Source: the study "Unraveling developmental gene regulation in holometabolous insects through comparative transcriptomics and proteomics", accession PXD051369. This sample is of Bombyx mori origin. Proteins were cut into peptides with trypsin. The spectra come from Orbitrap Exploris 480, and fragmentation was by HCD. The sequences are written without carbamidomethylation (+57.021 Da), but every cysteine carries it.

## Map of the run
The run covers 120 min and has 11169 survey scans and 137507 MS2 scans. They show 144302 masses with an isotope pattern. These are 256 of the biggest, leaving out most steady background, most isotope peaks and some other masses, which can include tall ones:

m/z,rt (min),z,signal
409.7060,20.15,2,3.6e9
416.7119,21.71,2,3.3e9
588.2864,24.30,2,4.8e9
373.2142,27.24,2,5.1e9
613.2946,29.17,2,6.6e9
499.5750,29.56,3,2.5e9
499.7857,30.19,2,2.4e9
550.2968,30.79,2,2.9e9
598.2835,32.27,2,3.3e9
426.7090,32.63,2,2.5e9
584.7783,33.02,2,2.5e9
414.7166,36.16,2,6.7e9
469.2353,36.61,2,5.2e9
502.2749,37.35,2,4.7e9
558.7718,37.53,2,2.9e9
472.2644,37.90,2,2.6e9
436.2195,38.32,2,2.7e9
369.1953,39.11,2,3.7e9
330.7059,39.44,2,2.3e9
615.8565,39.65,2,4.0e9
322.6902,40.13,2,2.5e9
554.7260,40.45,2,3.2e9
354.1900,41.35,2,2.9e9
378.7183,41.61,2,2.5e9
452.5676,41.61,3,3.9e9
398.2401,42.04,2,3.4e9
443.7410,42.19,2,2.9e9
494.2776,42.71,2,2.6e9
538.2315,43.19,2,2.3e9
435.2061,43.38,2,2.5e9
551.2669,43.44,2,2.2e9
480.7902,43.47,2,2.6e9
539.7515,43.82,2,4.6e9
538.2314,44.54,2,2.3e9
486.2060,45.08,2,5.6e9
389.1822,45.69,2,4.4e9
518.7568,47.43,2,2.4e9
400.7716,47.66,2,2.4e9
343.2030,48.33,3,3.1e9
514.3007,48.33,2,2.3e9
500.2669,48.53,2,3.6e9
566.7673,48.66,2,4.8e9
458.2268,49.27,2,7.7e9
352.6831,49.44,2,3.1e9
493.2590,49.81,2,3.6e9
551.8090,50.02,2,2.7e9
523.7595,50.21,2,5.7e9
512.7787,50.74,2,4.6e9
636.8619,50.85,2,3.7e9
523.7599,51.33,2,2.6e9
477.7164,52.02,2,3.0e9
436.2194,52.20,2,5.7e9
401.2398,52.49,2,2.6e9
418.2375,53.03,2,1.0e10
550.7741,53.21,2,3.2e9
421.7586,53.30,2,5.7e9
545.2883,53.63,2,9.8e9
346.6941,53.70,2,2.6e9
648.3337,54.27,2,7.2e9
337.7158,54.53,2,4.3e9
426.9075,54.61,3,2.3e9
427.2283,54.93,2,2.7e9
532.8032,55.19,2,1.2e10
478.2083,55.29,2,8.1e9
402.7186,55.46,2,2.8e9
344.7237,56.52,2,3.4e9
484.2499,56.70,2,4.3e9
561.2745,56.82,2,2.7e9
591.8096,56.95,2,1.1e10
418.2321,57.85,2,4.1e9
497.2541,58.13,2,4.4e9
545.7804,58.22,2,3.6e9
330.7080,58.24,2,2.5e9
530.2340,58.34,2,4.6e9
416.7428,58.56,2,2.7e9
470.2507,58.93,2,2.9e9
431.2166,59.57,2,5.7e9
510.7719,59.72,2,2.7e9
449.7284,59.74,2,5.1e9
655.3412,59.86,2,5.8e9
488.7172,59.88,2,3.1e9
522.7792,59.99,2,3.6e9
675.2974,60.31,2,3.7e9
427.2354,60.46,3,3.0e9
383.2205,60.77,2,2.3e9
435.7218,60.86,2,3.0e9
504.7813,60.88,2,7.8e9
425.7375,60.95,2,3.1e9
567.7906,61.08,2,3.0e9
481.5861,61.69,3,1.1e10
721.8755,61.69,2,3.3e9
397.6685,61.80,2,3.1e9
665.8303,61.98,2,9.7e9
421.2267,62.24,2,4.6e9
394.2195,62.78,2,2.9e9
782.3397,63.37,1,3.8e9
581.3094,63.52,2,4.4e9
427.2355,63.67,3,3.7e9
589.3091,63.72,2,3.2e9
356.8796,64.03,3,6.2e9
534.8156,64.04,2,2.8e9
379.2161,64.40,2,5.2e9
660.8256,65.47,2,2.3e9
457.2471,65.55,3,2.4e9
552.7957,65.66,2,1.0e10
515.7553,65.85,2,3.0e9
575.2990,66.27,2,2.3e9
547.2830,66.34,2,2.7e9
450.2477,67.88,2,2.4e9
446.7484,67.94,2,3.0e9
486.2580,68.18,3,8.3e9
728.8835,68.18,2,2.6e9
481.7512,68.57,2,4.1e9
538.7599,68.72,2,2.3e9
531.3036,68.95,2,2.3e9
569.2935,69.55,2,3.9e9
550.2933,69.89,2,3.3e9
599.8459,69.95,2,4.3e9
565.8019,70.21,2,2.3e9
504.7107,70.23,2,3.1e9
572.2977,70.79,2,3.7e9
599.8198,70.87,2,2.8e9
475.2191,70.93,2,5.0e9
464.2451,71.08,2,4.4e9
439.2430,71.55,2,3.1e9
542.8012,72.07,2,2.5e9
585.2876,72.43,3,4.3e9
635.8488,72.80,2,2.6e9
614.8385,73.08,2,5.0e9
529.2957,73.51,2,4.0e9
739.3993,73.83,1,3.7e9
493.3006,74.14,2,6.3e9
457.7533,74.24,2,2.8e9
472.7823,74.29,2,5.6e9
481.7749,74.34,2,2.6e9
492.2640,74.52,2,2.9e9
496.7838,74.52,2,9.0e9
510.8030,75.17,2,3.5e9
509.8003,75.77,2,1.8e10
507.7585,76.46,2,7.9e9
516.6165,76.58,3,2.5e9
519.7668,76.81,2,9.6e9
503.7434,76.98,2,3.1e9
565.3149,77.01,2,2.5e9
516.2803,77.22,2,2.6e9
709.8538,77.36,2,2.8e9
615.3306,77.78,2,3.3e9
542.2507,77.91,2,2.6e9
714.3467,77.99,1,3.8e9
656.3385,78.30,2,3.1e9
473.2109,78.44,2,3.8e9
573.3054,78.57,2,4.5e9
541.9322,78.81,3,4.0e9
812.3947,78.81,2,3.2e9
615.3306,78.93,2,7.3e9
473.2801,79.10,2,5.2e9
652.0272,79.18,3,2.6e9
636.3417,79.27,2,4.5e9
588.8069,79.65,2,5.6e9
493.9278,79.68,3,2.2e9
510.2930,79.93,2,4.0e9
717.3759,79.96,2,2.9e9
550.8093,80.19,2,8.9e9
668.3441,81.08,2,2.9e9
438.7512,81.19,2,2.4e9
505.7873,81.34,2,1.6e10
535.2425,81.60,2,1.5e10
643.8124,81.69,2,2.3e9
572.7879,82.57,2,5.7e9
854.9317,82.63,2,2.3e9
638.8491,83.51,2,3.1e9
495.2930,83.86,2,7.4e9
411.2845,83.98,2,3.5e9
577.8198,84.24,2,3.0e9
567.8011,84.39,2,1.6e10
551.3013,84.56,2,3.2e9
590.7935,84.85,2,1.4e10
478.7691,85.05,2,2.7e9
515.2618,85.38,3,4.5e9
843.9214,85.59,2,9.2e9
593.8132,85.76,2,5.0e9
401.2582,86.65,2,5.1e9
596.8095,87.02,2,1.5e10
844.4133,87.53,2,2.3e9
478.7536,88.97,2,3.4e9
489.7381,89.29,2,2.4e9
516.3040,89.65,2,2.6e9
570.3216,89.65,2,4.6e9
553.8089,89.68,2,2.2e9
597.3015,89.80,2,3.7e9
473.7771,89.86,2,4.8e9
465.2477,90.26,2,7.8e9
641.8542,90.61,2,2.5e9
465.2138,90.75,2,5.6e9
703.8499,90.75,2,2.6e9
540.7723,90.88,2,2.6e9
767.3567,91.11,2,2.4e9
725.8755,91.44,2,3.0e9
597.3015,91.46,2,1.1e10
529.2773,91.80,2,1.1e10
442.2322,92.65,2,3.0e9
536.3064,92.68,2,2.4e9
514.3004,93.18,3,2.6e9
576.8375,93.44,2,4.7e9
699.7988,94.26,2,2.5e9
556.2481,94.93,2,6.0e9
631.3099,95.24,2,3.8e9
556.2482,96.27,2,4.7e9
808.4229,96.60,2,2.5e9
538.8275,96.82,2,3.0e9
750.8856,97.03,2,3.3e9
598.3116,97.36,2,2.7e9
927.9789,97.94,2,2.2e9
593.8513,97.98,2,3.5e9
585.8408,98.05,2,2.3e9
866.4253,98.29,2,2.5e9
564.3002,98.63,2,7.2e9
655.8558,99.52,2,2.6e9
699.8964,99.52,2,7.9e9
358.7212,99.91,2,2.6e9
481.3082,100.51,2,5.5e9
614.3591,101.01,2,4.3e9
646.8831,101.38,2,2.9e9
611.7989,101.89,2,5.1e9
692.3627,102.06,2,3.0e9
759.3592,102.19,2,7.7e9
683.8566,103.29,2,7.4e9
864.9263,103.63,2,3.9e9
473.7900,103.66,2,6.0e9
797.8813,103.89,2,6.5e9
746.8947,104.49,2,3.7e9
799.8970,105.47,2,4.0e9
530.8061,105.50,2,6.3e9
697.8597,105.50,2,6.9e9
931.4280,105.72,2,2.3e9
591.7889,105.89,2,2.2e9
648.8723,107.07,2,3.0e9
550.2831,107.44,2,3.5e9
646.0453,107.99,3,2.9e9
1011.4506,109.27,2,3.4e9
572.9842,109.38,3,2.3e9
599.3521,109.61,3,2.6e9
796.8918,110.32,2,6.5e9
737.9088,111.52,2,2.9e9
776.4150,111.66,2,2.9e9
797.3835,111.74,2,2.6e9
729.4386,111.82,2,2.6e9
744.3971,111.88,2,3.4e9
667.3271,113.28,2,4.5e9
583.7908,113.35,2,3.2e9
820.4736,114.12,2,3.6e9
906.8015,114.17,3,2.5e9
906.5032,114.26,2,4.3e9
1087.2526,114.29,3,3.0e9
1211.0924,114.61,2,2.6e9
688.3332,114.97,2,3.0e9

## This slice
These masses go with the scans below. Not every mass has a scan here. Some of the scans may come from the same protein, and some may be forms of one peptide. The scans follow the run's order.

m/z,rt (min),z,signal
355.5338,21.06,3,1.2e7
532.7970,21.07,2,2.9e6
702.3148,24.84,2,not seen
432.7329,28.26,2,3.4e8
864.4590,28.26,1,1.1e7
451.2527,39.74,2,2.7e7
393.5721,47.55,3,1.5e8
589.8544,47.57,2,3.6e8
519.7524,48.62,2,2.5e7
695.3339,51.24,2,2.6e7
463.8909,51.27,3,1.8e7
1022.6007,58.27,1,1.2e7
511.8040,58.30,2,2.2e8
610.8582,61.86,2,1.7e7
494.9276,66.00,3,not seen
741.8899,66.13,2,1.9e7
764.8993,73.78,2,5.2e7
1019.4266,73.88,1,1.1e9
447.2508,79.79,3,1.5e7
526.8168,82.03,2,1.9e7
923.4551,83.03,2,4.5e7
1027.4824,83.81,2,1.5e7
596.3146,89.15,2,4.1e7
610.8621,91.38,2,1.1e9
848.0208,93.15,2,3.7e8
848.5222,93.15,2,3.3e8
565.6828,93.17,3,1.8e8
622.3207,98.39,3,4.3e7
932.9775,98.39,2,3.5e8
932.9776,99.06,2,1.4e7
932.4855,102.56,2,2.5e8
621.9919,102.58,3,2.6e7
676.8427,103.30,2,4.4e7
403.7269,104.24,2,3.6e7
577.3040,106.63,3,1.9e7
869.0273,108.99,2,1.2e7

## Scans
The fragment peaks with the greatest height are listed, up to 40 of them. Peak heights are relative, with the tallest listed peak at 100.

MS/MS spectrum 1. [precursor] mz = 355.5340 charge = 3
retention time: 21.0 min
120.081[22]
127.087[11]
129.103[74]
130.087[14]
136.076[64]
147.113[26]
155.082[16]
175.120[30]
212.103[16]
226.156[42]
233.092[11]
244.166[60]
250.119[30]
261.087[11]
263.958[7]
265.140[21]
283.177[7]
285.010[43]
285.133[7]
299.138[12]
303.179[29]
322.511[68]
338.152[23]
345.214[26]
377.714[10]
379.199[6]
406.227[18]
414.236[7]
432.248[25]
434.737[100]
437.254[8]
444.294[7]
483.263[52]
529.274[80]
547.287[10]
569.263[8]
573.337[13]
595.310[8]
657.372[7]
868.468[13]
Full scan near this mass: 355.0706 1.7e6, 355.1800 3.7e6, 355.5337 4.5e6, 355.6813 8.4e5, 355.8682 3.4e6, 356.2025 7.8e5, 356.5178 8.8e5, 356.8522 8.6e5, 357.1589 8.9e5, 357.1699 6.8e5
Matched peaks:
175.120: y1
212.103: int. PGG
226.156: a3
265.140: y4^2
283.177: int. GPK
303.179: y2
322.511: y9^3
377.714: y6^2
406.227: y7^2
434.737: y8^2
437.254: int. PGGPK
483.263: y9^2
529.274: y4
657.372: y5
868.468: y8
Likeliest peptide: VPGGPKPEQR
Estimated probability: 99%
Protein: Eukaryotic translation initiation factor 3 subunit L (A0A8R2APX9)

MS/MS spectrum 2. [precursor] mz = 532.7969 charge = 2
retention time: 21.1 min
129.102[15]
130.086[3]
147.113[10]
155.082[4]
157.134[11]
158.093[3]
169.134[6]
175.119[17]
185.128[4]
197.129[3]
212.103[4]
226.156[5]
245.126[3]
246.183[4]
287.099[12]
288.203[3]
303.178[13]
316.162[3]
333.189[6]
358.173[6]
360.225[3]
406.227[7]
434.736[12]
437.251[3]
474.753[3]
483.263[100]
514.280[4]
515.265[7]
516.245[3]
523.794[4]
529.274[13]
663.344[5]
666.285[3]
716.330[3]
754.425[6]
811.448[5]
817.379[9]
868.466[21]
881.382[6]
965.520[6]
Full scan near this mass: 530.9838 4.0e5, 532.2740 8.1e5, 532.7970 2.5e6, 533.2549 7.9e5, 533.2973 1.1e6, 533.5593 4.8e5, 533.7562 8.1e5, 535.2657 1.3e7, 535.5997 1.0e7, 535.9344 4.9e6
Same neutral mass as scan 1, in a different charge state and at about the same time. Recurring here: that scan's y1, y2, y4, y7^2, y8, y8^2 and y9^2.
Matched peaks:
155.082: int. PG
158.093: y1-17
169.134: a2
175.119: y1
197.129: b2
212.103: int. PGG
226.156: a3
303.178: y2
406.227: y7^2
434.736: y8^2
437.251: int. PGGPK
474.753: y9-17^2
483.263: y9^2
523.794: parent-18^2
529.274: y4
754.425: y6
811.448: y7
868.466: y8
965.520: y9
Likeliest peptide: VPGGPKPEQR
Estimated probability: 99%
Protein: Eukaryotic translation initiation factor 3 subunit L (A0A8R2APX9)

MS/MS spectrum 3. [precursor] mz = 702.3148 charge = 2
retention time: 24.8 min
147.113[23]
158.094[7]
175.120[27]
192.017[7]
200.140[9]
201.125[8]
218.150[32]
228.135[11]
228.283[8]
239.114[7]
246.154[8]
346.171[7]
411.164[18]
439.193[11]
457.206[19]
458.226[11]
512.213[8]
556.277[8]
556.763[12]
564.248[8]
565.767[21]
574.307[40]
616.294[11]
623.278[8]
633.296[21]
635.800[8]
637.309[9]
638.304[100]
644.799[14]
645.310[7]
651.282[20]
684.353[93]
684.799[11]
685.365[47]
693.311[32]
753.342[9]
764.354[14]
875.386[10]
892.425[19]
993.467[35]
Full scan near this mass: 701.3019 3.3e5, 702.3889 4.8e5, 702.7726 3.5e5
Matched peaks:
147.113: y1
200.140: y2-18
201.125: y2-17
218.150: y2
411.164: b4
512.213: b5
556.763: y10-18^2
564.248: y5
565.767: y10^2
616.294: y11^2
635.800: y12-18^2
644.799: y12^2
651.282: y6
693.311: parent-18^2
753.342: b7
764.354: y7
875.386: y8-17
892.425: y8
993.467: y9
Likeliest peptide: DGTHTQLSGCEAK
Estimated probability: 99%
Protein: L-type lectin-like domain-containing protein (101742130, A0A8R2AV13)

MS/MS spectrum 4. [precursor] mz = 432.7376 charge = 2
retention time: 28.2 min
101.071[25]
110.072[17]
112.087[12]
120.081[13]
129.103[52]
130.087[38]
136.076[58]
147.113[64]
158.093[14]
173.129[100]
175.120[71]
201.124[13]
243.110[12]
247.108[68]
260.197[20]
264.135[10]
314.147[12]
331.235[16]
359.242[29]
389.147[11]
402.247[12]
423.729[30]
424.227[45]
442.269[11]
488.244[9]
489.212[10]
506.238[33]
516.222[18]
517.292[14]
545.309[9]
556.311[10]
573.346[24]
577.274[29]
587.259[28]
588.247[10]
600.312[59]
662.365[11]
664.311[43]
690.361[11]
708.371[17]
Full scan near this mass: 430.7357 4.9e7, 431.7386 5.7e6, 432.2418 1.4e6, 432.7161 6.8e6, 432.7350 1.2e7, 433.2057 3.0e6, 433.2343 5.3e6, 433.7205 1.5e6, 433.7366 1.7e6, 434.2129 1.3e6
Matched peaks:
112.087: R-17 immonium
136.076: Y immonium
158.093: y1-17
175.120: y1
359.242: y3
423.729: parent-18^2
424.227: parent-17^2
489.212: b4-17
506.238: b4
545.309: y5
577.274: b5
662.365: a6
690.361: b6
708.371: y6
Likeliest peptide: RYADAIR
Estimated probability: 99%
Protein: Eukaryotic translation initiation factor 3 subunit L (A0A8R2APX9)

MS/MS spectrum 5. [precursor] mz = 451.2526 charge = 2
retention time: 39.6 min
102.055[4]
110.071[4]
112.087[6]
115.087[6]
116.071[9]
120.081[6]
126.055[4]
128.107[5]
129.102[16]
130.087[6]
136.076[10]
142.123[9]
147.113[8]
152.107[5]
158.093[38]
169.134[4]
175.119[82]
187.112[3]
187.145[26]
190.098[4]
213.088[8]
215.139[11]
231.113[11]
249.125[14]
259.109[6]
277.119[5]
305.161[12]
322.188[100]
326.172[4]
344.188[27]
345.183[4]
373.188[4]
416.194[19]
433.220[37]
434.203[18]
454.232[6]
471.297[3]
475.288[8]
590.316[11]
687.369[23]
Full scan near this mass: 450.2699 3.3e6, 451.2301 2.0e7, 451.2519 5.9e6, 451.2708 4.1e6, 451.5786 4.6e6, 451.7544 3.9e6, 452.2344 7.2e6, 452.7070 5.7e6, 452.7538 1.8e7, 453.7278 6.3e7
Matched peaks:
129.102: y1-18
130.087: y1-17
147.113: y1
187.145: a2
215.139: b2
326.172: int. PDL
344.188: y6^2
454.232: int. PDLQ
475.288: y4
590.316: y5
687.369: y6
Likeliest peptide: LTPDLQSK
Estimated probability: 80%
Protein: L-type lectin-like domain-containing protein (101742130, A0A8R2AV13), if the peptide is right

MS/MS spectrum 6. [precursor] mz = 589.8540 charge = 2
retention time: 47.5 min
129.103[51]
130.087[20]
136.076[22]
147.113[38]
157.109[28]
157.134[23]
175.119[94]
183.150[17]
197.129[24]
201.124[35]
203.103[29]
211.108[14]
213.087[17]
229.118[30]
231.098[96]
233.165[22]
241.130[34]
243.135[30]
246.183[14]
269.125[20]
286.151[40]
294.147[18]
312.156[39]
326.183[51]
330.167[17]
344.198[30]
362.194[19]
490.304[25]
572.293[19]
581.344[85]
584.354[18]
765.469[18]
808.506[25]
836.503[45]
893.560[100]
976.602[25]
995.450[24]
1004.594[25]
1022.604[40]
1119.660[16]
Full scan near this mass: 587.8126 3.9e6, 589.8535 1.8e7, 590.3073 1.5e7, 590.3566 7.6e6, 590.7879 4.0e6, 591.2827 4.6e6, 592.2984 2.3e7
Matched peaks:
157.109: y1-18
175.119: y1
269.125: b2-17
286.151: b2
326.183: y3-17
581.344: parent-17^2
584.354: y6
765.469: b7
808.506: a8
836.503: b8
893.560: y9
976.602: a10
1004.594: b10
1022.604: y10
Likeliest peptide: REPLVVAAPAR
Estimated probability: 99%
Protein: Larval cuticle protein (100101156, Q2F5V5)

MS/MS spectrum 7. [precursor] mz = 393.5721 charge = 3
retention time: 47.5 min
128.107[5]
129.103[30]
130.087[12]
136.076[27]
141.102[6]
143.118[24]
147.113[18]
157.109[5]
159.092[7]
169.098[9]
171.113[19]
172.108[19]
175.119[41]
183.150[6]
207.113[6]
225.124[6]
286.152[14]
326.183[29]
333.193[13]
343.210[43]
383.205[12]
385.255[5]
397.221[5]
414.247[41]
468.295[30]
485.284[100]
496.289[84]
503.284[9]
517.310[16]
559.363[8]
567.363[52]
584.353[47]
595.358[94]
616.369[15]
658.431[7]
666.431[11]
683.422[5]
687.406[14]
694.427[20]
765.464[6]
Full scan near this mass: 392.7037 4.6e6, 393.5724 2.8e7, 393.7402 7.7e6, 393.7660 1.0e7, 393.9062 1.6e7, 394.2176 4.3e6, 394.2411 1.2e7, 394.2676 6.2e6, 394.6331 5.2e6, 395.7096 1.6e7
The same neutral mass as scan 6, in a different charge state and at about the same time. Shared peaks include that scan's b2, b7, y1 and y6.
Matched peaks:
141.102: int. AP-28
143.118: int. VA-28
157.109: y1-18
169.098: int. AP
171.113: int. VA
172.108: y3^2
175.119: y1
286.152: b2
326.183: y3-17
343.210: y3
383.205: b3
397.221: y4-17
414.247: y4
468.295: a4
485.284: y5
496.289: b4
567.363: a5
584.353: y6
595.358: b5
666.431: a6
683.422: y7
694.427: b6
765.464: b7
Likeliest peptide: REPLVVAAPAR
Estimated probability: 99%
Protein: Larval cuticle protein (100101156, Q2F5V5)

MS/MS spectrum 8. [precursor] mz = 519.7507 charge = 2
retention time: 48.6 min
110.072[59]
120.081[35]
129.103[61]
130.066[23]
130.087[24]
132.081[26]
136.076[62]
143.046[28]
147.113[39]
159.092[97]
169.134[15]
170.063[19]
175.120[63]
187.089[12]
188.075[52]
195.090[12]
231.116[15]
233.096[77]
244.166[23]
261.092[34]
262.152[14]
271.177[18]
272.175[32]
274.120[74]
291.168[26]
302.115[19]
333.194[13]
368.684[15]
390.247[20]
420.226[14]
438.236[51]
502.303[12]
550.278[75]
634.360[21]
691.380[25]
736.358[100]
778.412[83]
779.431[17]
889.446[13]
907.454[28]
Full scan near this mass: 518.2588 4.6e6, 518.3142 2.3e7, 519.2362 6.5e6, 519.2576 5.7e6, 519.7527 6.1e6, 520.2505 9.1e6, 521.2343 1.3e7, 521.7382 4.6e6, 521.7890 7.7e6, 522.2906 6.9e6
Matched peaks:
120.081: F immonium
129.103: y1-18
130.087: y1-17
147.113: y1
233.096: a2
261.092: b2
291.168: y3
420.226: y4-18
438.236: y4
634.360: y6
691.380: y7
778.412: y8
889.446: y9-18
907.454: y9
Likeliest peptide: MESGPVFGSK
Estimated probability: 99%
Protein: L-type lectin-like domain-containing protein (101742130, A0A8R2AV13)

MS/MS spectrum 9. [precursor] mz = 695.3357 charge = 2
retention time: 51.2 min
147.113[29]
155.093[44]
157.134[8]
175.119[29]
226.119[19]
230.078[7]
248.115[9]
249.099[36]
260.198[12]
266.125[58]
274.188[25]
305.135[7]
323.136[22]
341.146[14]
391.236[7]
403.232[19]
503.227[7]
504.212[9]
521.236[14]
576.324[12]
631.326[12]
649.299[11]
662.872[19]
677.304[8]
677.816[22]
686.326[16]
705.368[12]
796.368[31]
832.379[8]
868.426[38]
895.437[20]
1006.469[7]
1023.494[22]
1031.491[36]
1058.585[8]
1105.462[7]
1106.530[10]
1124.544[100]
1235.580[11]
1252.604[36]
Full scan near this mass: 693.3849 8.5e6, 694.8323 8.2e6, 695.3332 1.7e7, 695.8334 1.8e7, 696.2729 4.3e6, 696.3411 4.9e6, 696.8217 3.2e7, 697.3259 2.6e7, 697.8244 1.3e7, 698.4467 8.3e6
Matched peaks:
175.119: y1
248.115: b2-18
249.099: b2-17
266.125: b2
274.188: y2
403.232: y3
649.299: y5
686.326: parent-18^2
796.368: y6
895.437: y7
1006.469: y8-17
1023.494: y8
1106.530: y9-18
1124.544: y9
1235.580: y10-17
1252.604: y10
Likeliest peptide: HQTQVFMDEVR
Estimated probability: 99%
Protein: Eukaryotic translation initiation factor 3 subunit L (A0A8R2APX9)

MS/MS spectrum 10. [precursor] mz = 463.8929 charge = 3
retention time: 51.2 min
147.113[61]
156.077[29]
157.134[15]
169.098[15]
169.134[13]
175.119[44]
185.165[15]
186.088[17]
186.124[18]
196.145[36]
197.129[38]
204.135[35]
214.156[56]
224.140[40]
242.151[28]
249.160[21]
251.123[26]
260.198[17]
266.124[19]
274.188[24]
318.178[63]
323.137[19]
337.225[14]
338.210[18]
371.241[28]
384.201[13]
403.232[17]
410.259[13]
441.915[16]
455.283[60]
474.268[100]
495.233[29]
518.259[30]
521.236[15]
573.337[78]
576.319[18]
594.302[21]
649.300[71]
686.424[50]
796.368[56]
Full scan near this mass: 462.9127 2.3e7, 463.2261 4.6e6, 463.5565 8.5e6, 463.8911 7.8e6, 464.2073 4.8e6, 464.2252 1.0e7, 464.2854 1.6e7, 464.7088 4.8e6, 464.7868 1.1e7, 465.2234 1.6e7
The same neutral mass as scan 9, in a different charge state and at about the same time. Shared peaks include that scan's b2, y1, y2, y3, y5 and y6.
Matched peaks:
175.119: y1
251.123: y4-17^2
266.124: b2
274.188: y2
403.232: y3
495.233: b4
518.259: y4
594.302: b5
649.300: y5
796.368: y6
Likeliest peptide: HQTQVFMDEVR
Estimated probability: 99%
Protein: Eukaryotic translation initiation factor 3 subunit L (A0A8R2APX9)

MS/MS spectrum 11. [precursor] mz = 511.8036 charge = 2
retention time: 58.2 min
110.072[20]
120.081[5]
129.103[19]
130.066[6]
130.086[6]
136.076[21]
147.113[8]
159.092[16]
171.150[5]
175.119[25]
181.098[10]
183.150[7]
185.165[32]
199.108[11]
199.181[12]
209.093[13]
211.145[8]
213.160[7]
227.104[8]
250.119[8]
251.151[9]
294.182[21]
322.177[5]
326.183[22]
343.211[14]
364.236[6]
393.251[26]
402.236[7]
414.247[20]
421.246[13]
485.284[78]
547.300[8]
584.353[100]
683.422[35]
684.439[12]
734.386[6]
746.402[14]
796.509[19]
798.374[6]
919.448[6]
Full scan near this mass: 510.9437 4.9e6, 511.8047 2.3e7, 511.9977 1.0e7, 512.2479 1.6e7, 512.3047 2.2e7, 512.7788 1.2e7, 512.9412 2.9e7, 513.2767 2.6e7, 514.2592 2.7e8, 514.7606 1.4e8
Against scan 7, this peptide measures about 156.10 Da lighter. Shared peaks include scan 7's y1, y3, y4, y5, y6 and y7. Shifted by that mass: that scan's b3 to 227.104 (b2 here).
Matched peaks:
175.119: y1
183.150: int. PL-28
185.165: int. LV-28
199.108: a2
209.093: b2-18
211.145: int. PL
213.160: int. LV
227.104: b2
322.177: b3-18
326.183: y3-17
343.211: y3
414.247: y4
421.246: b4-18
485.284: y5
584.353: y6
683.422: y7
796.509: y8
Likeliest peptide: EPLVVAAPAR
Estimated probability: 99%
Protein: Larval cuticle protein (100101156, Q2F5V5)

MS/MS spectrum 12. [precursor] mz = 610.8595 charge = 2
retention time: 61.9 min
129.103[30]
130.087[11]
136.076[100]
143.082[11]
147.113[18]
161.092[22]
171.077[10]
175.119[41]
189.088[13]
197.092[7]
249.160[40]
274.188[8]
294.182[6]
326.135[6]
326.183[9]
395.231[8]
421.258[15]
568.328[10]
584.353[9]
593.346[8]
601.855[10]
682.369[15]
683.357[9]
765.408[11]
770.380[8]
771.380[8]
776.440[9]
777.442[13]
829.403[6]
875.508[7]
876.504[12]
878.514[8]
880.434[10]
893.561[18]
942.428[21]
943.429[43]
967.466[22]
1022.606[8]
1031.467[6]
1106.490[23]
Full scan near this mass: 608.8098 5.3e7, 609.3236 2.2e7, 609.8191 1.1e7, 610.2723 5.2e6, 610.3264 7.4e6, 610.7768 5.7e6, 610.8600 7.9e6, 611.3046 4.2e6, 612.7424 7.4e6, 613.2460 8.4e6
Relative to scan 6, the neutral mass is about 42.01 Da heavier. The peaks in common include scan 6's y1, y6, y9 and y10. Shifted by that mass: scan 6's b8 to 878.514.
Matched peaks:
175.119: y1
326.183: y3-17
584.353: y6
601.855: parent-18^2
878.514: b8
893.561: y9
1022.606: y10
Likeliest peptide: (+42.01)-REPLVVAAPAR
Estimated probability: 85%
Protein: Larval cuticle protein (100101156, Q2F5V5)

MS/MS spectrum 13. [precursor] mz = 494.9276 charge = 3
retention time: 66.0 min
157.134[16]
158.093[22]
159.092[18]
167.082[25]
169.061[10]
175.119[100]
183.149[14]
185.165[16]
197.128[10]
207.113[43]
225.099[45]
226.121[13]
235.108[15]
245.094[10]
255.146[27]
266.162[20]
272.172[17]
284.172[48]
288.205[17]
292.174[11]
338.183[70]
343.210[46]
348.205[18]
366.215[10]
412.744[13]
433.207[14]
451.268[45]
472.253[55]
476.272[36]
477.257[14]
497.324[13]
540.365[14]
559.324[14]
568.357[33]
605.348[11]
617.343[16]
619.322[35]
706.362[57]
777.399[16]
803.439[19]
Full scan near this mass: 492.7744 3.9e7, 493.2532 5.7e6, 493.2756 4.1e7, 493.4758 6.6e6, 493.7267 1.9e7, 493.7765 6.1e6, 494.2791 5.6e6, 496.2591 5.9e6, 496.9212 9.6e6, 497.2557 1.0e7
Matched peaks:
158.093: y1-17
175.119: y1
207.113: int. SF-28
225.099: b2
235.108: int. SF
255.146: y2-17
272.172: y2
338.183: b3
343.210: y3
451.268: b4
472.253: y4
617.343: b6-18
619.322: y5
777.399: y7
Likeliest peptide: SHIIPSAASFEAPR
Estimated probability: 99%
Protein: L-type lectin-like domain-containing protein (101742130, A0A8R2AV13)

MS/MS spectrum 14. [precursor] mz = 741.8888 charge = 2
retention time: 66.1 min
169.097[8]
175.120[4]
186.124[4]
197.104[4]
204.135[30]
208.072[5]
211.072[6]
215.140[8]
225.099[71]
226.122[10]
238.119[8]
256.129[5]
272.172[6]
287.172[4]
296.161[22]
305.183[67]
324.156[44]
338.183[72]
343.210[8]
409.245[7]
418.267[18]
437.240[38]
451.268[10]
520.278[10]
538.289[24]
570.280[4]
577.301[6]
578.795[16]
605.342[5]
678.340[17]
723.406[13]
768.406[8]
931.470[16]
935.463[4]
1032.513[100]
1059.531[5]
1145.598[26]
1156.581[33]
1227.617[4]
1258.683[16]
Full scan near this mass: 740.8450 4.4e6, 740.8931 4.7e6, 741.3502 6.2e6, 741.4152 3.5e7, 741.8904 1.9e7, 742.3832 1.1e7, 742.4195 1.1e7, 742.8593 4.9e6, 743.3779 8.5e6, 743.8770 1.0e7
Same neutral mass as scan 13, at another charge and at about the same time. Recurring here: scan 13's b2, b3, b4, y1, y2 and y3.
Matched peaks:
169.097: int. AP
175.120: y1
197.104: a2
225.099: b2
272.172: y2
338.183: b3
343.210: y3
451.268: b4
935.463: y9
1032.513: y10
1145.598: y11
1258.683: y12
Likeliest peptide: SHIIPSAASFEAPR
Estimated probability: 99%
Protein: L-type lectin-like domain-containing protein (101742130, A0A8R2AV13)
Probably mixed in: ASPAPQYYYVAPR [z=2] - b3 256.129, y5 605.342, y6 768.406, y7 931.470, y8 1059.531, y9 1156.581, y10 1227.617

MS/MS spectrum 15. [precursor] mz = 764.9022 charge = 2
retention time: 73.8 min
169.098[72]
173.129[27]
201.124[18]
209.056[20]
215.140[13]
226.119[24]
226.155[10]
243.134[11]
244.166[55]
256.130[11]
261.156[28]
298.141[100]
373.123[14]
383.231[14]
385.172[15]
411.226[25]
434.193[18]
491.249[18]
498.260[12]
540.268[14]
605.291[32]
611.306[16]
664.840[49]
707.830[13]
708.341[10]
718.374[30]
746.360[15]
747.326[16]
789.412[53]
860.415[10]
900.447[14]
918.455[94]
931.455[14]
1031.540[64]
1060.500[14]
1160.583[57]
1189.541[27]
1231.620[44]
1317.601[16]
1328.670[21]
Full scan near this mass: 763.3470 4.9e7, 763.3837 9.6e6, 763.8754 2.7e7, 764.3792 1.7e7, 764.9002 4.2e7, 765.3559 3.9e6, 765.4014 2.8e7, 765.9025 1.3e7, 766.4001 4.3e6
Matched peaks:
169.098: int. PA
173.129: a2
201.124: b2
215.140: int. EI-28
243.134: int. EI
256.130: int. SPA
261.156: y2
298.141: int. PAE
385.172: int. SPAE
411.226: int. PAEI
491.249: y4
498.260: b5
540.268: int. PAEIE
605.291: y5
611.306: int. PAEIEA
664.840: y12^2
718.374: y6
789.412: y7
900.447: y8-18
918.455: y8
1031.540: y9
1160.583: y10
1231.620: y11
1328.670: y12
Likeliest peptide: LSPAEIEALNTENK
Estimated probability: 90%
Protein: Eukaryotic translation initiation factor 3 subunit L (A0A8R2APX9)

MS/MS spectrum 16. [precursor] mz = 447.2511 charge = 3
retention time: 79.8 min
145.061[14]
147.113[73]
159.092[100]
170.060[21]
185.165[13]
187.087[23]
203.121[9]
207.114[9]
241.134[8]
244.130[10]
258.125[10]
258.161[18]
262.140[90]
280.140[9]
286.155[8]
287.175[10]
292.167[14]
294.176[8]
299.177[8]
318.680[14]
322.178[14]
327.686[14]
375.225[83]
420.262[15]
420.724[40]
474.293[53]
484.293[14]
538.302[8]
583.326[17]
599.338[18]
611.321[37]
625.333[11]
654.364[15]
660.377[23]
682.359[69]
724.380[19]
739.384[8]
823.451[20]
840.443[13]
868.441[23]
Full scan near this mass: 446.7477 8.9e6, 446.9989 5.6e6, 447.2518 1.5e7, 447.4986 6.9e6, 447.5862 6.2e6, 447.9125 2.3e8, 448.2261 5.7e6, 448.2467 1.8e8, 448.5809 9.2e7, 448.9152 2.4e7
Matched peaks: no ion series assigned
Likeliest peptide: unidentified

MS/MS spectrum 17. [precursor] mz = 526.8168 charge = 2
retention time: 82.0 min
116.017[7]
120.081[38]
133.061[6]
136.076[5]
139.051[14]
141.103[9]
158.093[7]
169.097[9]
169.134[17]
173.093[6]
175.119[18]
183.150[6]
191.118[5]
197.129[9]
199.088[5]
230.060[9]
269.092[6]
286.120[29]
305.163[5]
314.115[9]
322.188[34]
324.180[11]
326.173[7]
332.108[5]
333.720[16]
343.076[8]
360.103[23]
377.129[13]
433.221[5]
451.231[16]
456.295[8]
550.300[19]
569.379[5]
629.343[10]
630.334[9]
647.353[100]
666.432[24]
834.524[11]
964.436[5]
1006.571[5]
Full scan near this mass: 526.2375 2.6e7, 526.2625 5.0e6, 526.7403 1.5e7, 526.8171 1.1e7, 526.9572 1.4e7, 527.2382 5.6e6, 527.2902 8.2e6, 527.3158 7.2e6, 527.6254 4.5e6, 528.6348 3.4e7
Matched peaks:
120.081: F immonium
158.093: y1-17
175.119: y1
191.118: a2
333.720: y6^2
456.295: y4
569.379: y5
666.432: y6
834.524: y8
Likeliest peptide: FAPAPLLAPR
Estimated probability: 99%
Protein: Larval cuticle protein (100101156, Q2F5V5)

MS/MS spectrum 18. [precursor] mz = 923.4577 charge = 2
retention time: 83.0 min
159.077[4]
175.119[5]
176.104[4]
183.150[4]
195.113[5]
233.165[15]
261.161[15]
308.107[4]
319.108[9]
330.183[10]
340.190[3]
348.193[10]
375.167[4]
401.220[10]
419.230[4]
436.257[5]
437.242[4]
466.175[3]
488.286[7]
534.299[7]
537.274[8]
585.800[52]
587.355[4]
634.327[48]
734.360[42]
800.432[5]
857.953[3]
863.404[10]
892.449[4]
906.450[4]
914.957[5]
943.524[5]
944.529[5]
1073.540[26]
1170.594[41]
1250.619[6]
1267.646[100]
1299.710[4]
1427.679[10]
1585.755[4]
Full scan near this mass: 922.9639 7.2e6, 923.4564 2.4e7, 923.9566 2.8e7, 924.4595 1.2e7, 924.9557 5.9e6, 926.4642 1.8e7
Matched peaks:
159.077: int. SA
175.119: y1
195.113: int. PP
233.165: a2
261.161: b2
319.108: int. SAC
330.183: b3-18
340.190: int. PIE
348.193: b3
401.220: b4-18
419.230: b4
437.242: int. PPIE
537.274: y10^2
585.800: y11^2
634.327: y12^2
734.360: y7
863.404: y8
1073.540: y10
1170.594: y11
1250.619: y12-17
1267.646: y12
1427.679: y13
1585.755: y15
Likeliest peptide: FLSACPPPIEPGANYGR
Estimated probability: 90%
Protein: Eukaryotic translation initiation factor 3 subunit L (A0A8R2APX9)

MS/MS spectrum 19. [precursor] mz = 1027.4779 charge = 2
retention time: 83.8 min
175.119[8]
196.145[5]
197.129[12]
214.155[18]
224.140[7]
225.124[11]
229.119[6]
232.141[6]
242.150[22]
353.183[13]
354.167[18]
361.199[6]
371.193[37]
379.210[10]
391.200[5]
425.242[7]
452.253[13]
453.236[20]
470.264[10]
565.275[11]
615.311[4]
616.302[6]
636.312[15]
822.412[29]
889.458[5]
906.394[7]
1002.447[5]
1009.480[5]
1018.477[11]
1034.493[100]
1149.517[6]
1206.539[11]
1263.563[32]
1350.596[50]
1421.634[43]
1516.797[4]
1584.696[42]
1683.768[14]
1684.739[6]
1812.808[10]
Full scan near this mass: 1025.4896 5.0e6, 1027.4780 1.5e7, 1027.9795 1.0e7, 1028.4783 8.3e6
Matched peaks:
175.119: y1
214.155: a2
224.140: b2-18
225.124: b2-17
229.119: int. EV
232.141: y2
242.150: b2
353.183: b3-18
354.167: b3-17
361.199: y3-18
371.193: b3
379.210: y3
452.253: b4-18
453.236: b4-17
470.264: b4
565.275: y5
615.311: b5-18
616.302: b5-17
636.312: y6
822.412: y8
1002.447: b10-18
1018.477: parent-18^2
1034.493: y10
1149.517: y11
1206.539: y12
1263.563: y13
1350.596: y14
1421.634: y15
1584.696: y16
1683.768: y17
1812.808: y18
Likeliest peptide: QLEVYASGGDPDSVAGEFGR
Estimated probability: 99%
Protein: Eukaryotic translation initiation factor 3 subunit L (A0A8R2APX9)

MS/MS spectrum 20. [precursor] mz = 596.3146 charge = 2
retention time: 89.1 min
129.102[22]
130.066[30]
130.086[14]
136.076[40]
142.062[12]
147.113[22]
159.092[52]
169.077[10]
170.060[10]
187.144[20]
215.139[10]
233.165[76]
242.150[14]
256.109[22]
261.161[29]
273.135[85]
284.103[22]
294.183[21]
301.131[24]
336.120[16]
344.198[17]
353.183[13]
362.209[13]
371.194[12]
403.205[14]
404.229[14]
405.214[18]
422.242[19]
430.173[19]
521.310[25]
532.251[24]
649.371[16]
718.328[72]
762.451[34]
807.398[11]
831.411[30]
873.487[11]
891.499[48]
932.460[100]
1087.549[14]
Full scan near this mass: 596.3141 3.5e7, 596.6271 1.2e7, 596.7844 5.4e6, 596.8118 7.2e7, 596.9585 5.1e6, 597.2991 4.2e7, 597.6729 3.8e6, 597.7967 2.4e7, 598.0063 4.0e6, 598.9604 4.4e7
Matched peaks:
129.102: y1-18
130.086: y1-17
147.113: y1
159.092: W immonium
242.150: int. LQ
261.161: y4^2
273.135: a2
284.103: b2-17
294.183: y2
301.131: b2
353.183: int. ELQ-18
371.194: int. ELQ
404.229: y3-18
405.214: y3-17
422.242: y3
430.173: b3
521.310: y4
649.371: y5
762.451: y6
873.487: y7-18
891.499: y7
Likeliest peptide: NWELQVQFK
Estimated probability: 99%
Protein: L-type lectin-like domain-containing protein (101742130, A0A8R2AV13)
Probably mixed in: FITLWENNR [z=2] - b3 362.209, y3 403.205, y4 532.251, y5 718.328, y6 831.411, y7 932.460

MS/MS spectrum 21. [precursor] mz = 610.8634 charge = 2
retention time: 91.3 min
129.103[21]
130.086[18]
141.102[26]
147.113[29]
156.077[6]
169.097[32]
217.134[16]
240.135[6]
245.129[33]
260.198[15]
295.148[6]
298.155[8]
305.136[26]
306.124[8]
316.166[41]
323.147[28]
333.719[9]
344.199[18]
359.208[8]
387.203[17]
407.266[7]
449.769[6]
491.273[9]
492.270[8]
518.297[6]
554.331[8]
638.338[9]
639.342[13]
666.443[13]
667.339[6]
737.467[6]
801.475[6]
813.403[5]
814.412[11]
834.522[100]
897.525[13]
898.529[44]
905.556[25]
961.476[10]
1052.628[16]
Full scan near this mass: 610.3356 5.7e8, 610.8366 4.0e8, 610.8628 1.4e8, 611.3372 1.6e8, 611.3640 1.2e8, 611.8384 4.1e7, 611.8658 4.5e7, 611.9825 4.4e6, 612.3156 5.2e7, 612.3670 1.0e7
Against scan 17, this peptide measures about 168.09 Da heavier. Recurring here: scan 17's y6^2 and y8. Moved by the same mass: that scan's y5 to 737.467 (y7 here).
Matched peaks:
141.102: a2
169.097: b2
217.134: int. PF-28
240.135: int. APA
245.129: int. PF
298.155: b3-18
316.166: b3
333.719: y6^2
359.208: a4
387.203: b4
737.467: y7
834.522: y8
905.556: y9
1052.628: y10
Likeliest peptide: APFAPAPLLAPR
Estimated probability: 90%
Protein: Larval cuticle protein (100101156, Q2F5V5)
Probably mixed in: ANHPFVFFLK [z=2] - y1 147.113, y2 260.198, b3 323.147, y3 407.266, y4 554.331, b7 813.403, y7 897.525

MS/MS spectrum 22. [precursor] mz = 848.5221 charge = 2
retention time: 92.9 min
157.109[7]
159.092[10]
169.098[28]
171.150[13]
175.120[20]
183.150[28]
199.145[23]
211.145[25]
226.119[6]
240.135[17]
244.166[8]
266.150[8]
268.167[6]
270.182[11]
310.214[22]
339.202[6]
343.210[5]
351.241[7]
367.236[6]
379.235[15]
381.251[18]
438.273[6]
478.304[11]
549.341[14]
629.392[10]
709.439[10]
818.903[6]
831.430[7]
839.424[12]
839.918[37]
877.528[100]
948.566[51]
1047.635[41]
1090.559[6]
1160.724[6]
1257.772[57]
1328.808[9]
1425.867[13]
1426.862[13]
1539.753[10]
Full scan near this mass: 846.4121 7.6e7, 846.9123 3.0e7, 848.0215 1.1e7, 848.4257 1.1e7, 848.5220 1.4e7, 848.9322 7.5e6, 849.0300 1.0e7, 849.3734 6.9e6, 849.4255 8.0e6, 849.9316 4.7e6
Matched peaks:
157.109: y1-18
169.098: int. AP
171.150: a2
175.120: y1
183.150: int. PI-28
199.145: b2
211.145: int. PI
240.135: int. APA
266.150: int. PAP
268.167: int. VAP
270.182: b3
310.214: int. PIV
339.202: int. VAPA
343.210: y3
367.236: b4
379.235: int. PAPI
381.251: int. APIV
438.273: b5
478.304: int. PAPIV
549.341: int. PAPIVA
629.392: y13^2
709.439: y7
877.528: y9
948.566: y10
1047.635: y11
1160.724: y12
1257.772: y13
1328.808: y14
1425.867: y15
1426.862: y15+i
Likeliest peptide: VVAPAPIVAPAPVVAPAR picked at isotope +1
Estimated probability: 99%
Protein: Larval cuticle protein (100101156, Q2F5V5)

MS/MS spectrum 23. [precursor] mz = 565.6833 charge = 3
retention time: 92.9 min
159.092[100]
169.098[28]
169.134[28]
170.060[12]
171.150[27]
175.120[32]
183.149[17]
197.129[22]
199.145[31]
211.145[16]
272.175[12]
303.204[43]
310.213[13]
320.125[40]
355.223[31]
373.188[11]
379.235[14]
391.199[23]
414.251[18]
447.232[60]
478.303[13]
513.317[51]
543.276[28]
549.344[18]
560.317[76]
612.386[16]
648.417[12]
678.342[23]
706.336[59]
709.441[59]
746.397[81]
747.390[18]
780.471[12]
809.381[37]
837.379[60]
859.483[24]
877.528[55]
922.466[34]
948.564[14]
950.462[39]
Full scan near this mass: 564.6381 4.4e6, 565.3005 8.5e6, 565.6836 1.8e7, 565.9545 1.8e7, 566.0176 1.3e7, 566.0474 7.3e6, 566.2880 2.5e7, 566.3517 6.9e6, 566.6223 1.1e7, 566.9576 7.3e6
Matched peaks:
171.150: a2
175.120: y1
199.145: b2
310.213: int. PIV
355.223: y7^2
379.235: int. PAPI
414.251: y4
478.303: int. PAPIV
513.317: y5
549.344: int. PAPIVA
612.386: y6
648.417: b7
709.441: y7
780.471: y8
877.528: y9
948.564: y10
Likeliest peptide: VVAPAPIVAPAPVVAPAR
Estimated probability: 99%
Protein: Larval cuticle protein (100101156, Q2F5V5)
Probably mixed in: RPMSAYMLWLNSAR [z=3] - y4 447.232, b5 543.276, y5 560.317, b6 706.336, y6 746.397, b7 837.379, y7 859.483, b8 950.462

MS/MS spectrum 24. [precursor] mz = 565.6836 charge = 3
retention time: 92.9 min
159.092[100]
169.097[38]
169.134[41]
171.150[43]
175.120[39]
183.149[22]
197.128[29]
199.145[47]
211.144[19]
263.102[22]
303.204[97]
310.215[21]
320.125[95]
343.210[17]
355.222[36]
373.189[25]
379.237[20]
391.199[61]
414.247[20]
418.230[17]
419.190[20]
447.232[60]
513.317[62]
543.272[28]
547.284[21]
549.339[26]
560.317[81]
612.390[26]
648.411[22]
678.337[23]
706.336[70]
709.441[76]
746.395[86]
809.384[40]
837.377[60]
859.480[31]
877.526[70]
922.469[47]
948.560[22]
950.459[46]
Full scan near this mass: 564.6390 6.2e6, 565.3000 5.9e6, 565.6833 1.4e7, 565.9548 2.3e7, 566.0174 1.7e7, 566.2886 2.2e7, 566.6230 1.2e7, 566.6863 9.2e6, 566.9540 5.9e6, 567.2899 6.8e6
Same precursor as scan 23 and at about the same time. The peaks in common include scan 23's y1, y4, y5, y6, y7, y7^2, y9 and y10.
Matched peaks:
171.150: a2
175.120: y1
199.145: b2
310.215: int. PIV
343.210: y3
355.222: y7^2
379.237: int. PAPI
414.247: y4
513.317: y5
549.339: int. PAPIVA
612.390: y6
648.411: b7
709.441: y7
877.526: y9
948.560: y10
Likeliest peptide: VVAPAPIVAPAPVVAPAR
Estimated probability: 99%
Protein: Larval cuticle protein (100101156, Q2F5V5)
Probably mixed in: RPMSAYMLWLNSAR [z=3] - y4 447.232, b5 543.272, y5 560.317, b6 706.336, y6 746.395, b7 837.377, y7 859.480, b8 950.459

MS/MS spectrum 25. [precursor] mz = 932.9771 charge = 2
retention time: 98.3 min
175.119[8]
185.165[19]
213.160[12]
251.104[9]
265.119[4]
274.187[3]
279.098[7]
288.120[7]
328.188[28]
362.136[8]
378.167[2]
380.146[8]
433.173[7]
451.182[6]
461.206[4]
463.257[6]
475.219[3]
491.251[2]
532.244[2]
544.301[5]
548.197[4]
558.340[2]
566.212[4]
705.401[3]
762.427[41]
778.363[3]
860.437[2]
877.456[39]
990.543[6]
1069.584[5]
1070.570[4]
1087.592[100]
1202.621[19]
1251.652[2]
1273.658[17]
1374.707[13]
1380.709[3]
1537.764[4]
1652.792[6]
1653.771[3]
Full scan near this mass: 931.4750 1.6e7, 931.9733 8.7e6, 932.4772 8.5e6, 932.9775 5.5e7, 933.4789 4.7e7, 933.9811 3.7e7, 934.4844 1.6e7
Matched peaks:
175.119: y1
185.165: a2
213.160: b2
251.104: int. DY-28
265.119: int. YT
274.187: y2
279.098: int. DY
288.120: int. TAD
328.188: b3
362.136: int. DYT-18
378.167: int. VDY
380.146: int. DYT
451.182: int. DYTA
463.257: a4
491.251: b4
544.301: y10^2
558.340: y5
705.401: y6
762.427: y7
778.363: b7
877.456: y8
990.543: y9
1070.570: y10-17
1087.592: y10
1202.621: y11
1273.658: y12
1374.707: y13
1537.764: y14
1652.792: y15
Likeliest peptide: IVDYTADPLN(+0.98)GFNAVVR
Estimated probability: 99%
Protein: Larval cuticle protein (100101156, Q2F5V5)

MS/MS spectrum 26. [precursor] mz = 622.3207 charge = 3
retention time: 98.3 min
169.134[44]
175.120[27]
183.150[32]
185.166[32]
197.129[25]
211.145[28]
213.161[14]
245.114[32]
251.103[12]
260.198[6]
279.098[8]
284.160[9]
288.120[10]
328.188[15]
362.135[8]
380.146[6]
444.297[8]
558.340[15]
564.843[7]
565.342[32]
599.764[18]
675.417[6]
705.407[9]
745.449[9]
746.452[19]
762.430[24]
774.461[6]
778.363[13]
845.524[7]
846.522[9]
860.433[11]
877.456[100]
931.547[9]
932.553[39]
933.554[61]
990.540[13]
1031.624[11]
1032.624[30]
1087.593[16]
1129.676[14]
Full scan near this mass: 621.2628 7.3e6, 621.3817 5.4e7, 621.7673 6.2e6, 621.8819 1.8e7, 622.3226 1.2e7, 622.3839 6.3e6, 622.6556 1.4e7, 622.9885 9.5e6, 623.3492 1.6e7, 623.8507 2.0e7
The same neutral mass as scan 25, in a different charge state and at about the same time. Shared peaks include that scan's b7, y1, y5, y6, y7, y8, y9 and y10.
Matched peaks:
175.120: y1
185.166: a2
213.161: b2
288.120: int. TAD
328.188: b3
362.135: int. DYT-18
380.146: int. DYT
444.297: y4
558.340: y5
705.407: y6
762.430: y7
778.363: b7
860.433: y8-17
877.456: y8
990.540: y9
1087.593: y10
Likeliest peptide: IVDYTADPLN(+0.98)GFNAVVR
Estimated probability: 99%
Protein: Larval cuticle protein (100101156, Q2F5V5)

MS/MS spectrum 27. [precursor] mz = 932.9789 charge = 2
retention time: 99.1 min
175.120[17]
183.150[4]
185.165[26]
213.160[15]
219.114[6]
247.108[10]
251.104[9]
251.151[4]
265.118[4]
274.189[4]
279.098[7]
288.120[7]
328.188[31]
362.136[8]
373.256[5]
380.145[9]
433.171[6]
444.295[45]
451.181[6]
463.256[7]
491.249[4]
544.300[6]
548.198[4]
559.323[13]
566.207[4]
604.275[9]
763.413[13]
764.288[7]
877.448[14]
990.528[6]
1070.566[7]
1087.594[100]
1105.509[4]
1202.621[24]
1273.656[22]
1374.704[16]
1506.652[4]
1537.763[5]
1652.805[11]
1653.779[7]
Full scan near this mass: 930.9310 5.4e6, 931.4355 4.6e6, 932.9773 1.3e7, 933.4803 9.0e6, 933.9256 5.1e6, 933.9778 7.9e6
The same neutral mass as scan 26, at another charge. A modification may sit on another residue here, which would move the fragments between the two sites. Shared peaks include that scan's b2, b3, y1, y4, y8 and y10.
Matched peaks:
175.120: y1
185.165: a2
213.160: b2
247.108: int. YT-18
251.104: int. DY-28
265.118: int. YT
274.189: y2
279.098: int. DY
288.120: int. TAD
328.188: b3
362.136: int. DYT-18
373.256: y3
380.145: int. DYT
444.295: y4
451.181: int. DYTA
463.256: a4
491.249: b4
544.300: y10^2
559.323: y5
763.413: y7
877.448: y8
1070.566: y10-17
1087.594: y10
1202.621: y11
1273.656: y12
1374.704: y13
1537.763: y14
1652.805: y15
Likeliest peptide: IVDYTADPLNGFN(+0.98)AVVR
Estimated probability: 99%
Protein: Larval cuticle protein (100101156, Q2F5V5)

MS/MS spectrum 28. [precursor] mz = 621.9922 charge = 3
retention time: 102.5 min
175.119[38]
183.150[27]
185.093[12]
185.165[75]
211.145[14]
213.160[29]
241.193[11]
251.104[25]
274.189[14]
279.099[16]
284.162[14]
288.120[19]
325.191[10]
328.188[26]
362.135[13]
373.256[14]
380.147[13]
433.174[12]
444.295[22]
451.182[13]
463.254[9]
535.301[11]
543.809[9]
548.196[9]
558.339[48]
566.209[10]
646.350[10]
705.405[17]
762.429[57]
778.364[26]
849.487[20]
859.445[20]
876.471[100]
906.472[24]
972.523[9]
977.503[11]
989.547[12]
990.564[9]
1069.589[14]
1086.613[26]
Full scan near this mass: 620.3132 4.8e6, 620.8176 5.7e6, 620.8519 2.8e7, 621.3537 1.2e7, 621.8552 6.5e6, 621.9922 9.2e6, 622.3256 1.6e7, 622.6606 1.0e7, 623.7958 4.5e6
Against scan 25, this peptide measures about 0.98 Da lighter. Shared peaks include that scan's b2, b3, b7, y1, y2, y5, y6 and y7. Shifted by that mass, divided by the ion's charge: that scan's y8 to 876.471, y9 to 989.547, y10 to 1086.613, y10^2 to 543.809.
Matched peaks:
175.119: y1
183.150: int. PL-28
185.165: a2
211.145: int. PL
213.160: b2
251.104: int. DY-28
274.189: y2
279.099: int. DY
288.120: int. TAD
325.191: int. PLN
328.188: b3
362.135: int. DYT-18
373.256: y3
380.147: int. DYT
444.295: y4
451.182: int. DYTA
543.809: y10^2
558.339: y5
705.405: y6
762.429: y7
778.364: b7
859.445: y8-17
876.471: y8
972.523: y9-17
989.547: y9
1069.589: y10-17
1086.613: y10
Likeliest peptide: IVDYTADPLNGFNAVVR
Estimated probability: 99%
Protein: Larval cuticle protein (100101156, Q2F5V5)

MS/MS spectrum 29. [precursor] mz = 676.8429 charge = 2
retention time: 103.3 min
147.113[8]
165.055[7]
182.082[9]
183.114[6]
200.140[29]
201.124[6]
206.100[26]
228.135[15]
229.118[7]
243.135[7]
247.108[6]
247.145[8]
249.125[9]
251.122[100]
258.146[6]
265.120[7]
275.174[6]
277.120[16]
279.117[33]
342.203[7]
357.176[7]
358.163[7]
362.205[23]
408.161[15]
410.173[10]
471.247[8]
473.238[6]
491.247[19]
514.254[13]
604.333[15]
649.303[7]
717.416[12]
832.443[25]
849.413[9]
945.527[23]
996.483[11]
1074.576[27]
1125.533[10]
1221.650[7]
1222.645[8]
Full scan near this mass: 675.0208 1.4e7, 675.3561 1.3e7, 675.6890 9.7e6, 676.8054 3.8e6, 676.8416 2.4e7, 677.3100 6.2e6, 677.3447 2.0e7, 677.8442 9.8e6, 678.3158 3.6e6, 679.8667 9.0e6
Matched peaks:
147.113: y1
201.124: int. LD-28
229.118: int. LD
243.135: int. EL
249.125: int. FE-28
251.122: a2
258.146: y2-17
275.174: y2
277.120: int. FE
279.117: b2
342.203: int. LDL
358.163: int. ELD
362.205: y3
408.161: b3
471.247: int. ELDL
473.238: y4-18
491.247: y4
604.333: y5
717.416: y6
832.443: y7
945.527: y8
1074.576: y9
1221.650: y10
1222.645: y10+i
Likeliest peptide: MFELDLLESQK
Estimated probability: 99%
Protein: L-type lectin-like domain-containing protein (101742130, A0A8R2AV13)

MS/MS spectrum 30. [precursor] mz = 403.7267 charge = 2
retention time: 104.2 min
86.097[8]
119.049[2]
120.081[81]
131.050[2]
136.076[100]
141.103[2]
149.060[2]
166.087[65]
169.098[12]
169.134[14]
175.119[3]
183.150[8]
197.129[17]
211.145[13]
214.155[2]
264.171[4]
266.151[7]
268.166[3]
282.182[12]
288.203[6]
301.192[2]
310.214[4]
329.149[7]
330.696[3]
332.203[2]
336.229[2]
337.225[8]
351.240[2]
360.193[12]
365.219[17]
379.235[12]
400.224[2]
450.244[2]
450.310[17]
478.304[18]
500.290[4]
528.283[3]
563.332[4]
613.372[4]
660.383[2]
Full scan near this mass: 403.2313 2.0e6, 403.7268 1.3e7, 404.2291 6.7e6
Matched peaks:
86.097: L/I immonium
120.081: F immonium
136.076: Y immonium
141.103: int. PA-28
166.087: y1
169.098: int. PA
169.134: int. PV-28
183.150: a2
197.129: int. PV
211.145: b2
264.171: b3-18
266.151: int. PAP
268.166: int. APV
282.182: b3
329.149: y2
351.240: a4
360.193: int. PVY
365.219: int. PAPV
379.235: b4
450.310: a5
478.304: b5
528.283: int. PAPVY
Likeliest peptide: LPAPVYF
Estimated probability: 60%
Protein: Larval cuticle protein (100101156, Q2F5V5), if the peptide is right

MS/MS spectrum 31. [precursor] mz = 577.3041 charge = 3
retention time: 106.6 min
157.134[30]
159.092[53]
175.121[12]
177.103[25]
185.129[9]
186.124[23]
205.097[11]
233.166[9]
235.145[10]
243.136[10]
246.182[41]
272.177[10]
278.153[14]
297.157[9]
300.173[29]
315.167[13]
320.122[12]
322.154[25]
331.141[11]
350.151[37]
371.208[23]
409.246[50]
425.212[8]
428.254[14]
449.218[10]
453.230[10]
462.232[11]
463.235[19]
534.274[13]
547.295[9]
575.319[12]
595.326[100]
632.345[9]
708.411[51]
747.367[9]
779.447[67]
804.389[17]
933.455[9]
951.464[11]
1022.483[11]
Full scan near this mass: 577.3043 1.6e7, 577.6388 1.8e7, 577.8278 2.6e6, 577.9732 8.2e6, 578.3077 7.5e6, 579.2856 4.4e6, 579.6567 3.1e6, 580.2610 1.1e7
Matched peaks:
157.134: int. AI-28
159.092: W immonium
177.103: int. FG-28
185.129: int. AI
186.124: b2
205.097: int. FG
243.136: int. EL
246.182: y2
272.177: int. IW-28
297.157: b3-18
300.173: int. IW
315.167: b3
320.122: int. FGD
322.154: int. WY-28
350.151: int. WY
371.208: int. AIW
409.246: y3
428.254: b4
449.218: int. WYV
463.235: int. IWY
534.274: int. AIWY
575.319: b5
595.326: y4
632.345: b6
708.411: y5
747.367: b7
779.447: y6
804.389: b8
933.455: b9-18
951.464: b9
Likeliest peptide: GKELFGDGFAIWYVK
Estimated probability: 99%
Protein: L-type lectin-like domain-containing protein (101742130, A0A8R2AV13)

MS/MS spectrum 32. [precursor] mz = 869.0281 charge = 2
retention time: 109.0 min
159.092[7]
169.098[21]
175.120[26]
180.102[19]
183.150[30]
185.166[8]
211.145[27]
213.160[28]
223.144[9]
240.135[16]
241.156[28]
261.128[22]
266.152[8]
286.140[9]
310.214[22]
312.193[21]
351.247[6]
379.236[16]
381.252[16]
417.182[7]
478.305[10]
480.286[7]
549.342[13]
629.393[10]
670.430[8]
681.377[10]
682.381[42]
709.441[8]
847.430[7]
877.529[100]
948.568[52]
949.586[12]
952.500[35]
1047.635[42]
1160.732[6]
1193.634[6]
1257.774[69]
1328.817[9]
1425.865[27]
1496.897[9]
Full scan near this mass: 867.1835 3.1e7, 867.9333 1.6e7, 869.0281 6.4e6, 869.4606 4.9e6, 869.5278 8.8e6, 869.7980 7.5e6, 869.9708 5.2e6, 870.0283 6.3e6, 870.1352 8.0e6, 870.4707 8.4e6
Compared with scan 24, this peptide measures about 42.01 Da heavier. Shared peaks include scan 24's y1, y7, y9 and y10. Moved by the same mass: that scan's b2 to 241.156.
Matched peaks:
169.098: int. AP
175.120: y1
183.150: int. PI-28
211.145: int. PI
213.160: a2
223.144: b2-18
240.135: int. APA
241.156: b2
266.152: int. PAP
310.214: int. PIV
312.193: b3
379.236: int. PAPI
381.252: int. APIV
478.305: int. PAPIV
480.286: b5
549.342: int. PAPIVA
629.393: y13^2
709.441: y7
877.529: y9
948.568: y10
1047.635: y11
1160.732: y12
1257.774: y13
1328.817: y14
1425.865: y15
1496.897: y16
Likeliest peptide: (+42.01)-VVAPAPIVAPAPVVAPAR
Estimated probability: 70%
Protein: Larval cuticle protein (100101156, Q2F5V5), if the peptide is right

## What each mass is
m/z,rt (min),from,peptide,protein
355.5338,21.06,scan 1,VPGGPKPEQR,Eukaryotic translation initiation factor 3 subunit L (A0A8R2APX9)
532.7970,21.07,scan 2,VPGGPKPEQR,Eukaryotic translation initiation factor 3 subunit L (A0A8R2APX9)
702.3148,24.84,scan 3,DGTHTQLSGCEAK,L-type lectin-like domain-containing protein (A0A8R2AV13)
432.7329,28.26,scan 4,RYADAIR,Eukaryotic translation initiation factor 3 subunit L (A0A8R2APX9)
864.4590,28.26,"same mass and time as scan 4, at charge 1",RYADAIR,Eukaryotic translation initiation factor 3 subunit L (A0A8R2APX9)
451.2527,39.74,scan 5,LTPDLQSK (uncertain),"L-type lectin-like domain-containing protein (A0A8R2AV13), if the peptide is right"
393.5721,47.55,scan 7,REPLVVAAPAR,Larval cuticle protein (Q2F5V5)
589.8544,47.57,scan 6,REPLVVAAPAR,Larval cuticle protein (Q2F5V5)
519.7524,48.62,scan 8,MESGPVFGSK,L-type lectin-like domain-containing protein (A0A8R2AV13)
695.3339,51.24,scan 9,HQTQVFMDEVR,Eukaryotic translation initiation factor 3 subunit L (A0A8R2APX9)
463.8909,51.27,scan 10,HQTQVFMDEVR,Eukaryotic translation initiation factor 3 subunit L (A0A8R2APX9)
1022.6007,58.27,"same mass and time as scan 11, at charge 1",EPLVVAAPAR,Larval cuticle protein (Q2F5V5)
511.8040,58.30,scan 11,EPLVVAAPAR,Larval cuticle protein (Q2F5V5)
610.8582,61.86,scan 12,(+42.01)-REPLVVAAPAR,Larval cuticle protein (Q2F5V5)
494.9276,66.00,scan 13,SHIIPSAASFEAPR,L-type lectin-like domain-containing protein (A0A8R2AV13)
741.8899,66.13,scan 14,SHIIPSAASFEAPR,L-type lectin-like domain-containing protein (A0A8R2AV13)
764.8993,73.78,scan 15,LSPAEIEALNTENK,Eukaryotic translation initiation factor 3 subunit L (A0A8R2APX9)
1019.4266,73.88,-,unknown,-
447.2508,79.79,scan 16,unknown,-
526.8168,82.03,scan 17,FAPAPLLAPR,Larval cuticle protein (Q2F5V5)
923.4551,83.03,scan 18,FLSACPPPIEPGANYGR,Eukaryotic translation initiation factor 3 subunit L (A0A8R2APX9)
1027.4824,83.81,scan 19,QLEVYASGGDPDSVAGEFGR,Eukaryotic translation initiation factor 3 subunit L (A0A8R2APX9)
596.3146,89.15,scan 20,NWELQVQFK,L-type lectin-like domain-containing protein (A0A8R2AV13)
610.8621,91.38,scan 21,APFAPAPLLAPR,Larval cuticle protein (Q2F5V5)
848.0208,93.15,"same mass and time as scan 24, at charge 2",VVAPAPIVAPAPVVAPAR,Larval cuticle protein (Q2F5V5)
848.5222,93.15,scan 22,VVAPAPIVAPAPVVAPAR picked at isotope +1,Larval cuticle protein (Q2F5V5)
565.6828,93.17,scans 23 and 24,VVAPAPIVAPAPVVAPAR,Larval cuticle protein (Q2F5V5)
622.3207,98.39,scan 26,IVDYTADPLN(+0.98)GFNAVVR,Larval cuticle protein (Q2F5V5)
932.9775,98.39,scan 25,IVDYTADPLN(+0.98)GFNAVVR,Larval cuticle protein (Q2F5V5)
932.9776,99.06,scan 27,IVDYTADPLNGFN(+0.98)AVVR,Larval cuticle protein (Q2F5V5)
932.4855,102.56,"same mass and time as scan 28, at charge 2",IVDYTADPLNGFNAVVR,Larval cuticle protein (Q2F5V5)
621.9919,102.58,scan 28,IVDYTADPLNGFNAVVR,Larval cuticle protein (Q2F5V5)
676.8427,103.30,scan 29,MFELDLLESQK,L-type lectin-like domain-containing protein (A0A8R2AV13)
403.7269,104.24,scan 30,LPAPVYF (uncertain),"Larval cuticle protein (Q2F5V5), if the peptide is right"
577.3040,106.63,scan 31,GKELFGDGFAIWYVK,L-type lectin-like domain-containing protein (A0A8R2AV13)
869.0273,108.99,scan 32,(+42.01)-VVAPAPIVAPAPVVAPAR (uncertain),"Larval cuticle protein (Q2F5V5), if the peptide is right"

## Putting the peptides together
- Scans 1, 2, 4, 9, 10, 15, 18 and 19: 6 peptides of Eukaryotic translation initiation factor 3 subunit L (A0A8R2APX9). These scans cover residues 114-123, 176-189, 212-231, 297-303, 390-406 and 411-421 of its 541 residues.
- Scans 3, 8, 13, 14, 20, 29 and 31: 6 peptides of L-type lectin-like domain-containing protein (101742130, A0A8R2AV13). These scans cover residues 94-102, 107-121, 124-133, 176-188, 256-266 and 272-285 of its 334 residues. Scan 5 may belong here too.
- Scans 6, 7, 11, 12, 17, 21, 22, 23, 24, 25, 26, 27 and 28: 6 peptides of Larval cuticle protein (100101156, Q2F5V5). These scans cover residues 75-120 and 137-148 of its 155 residues. Scans 30 and 32 may belong here too.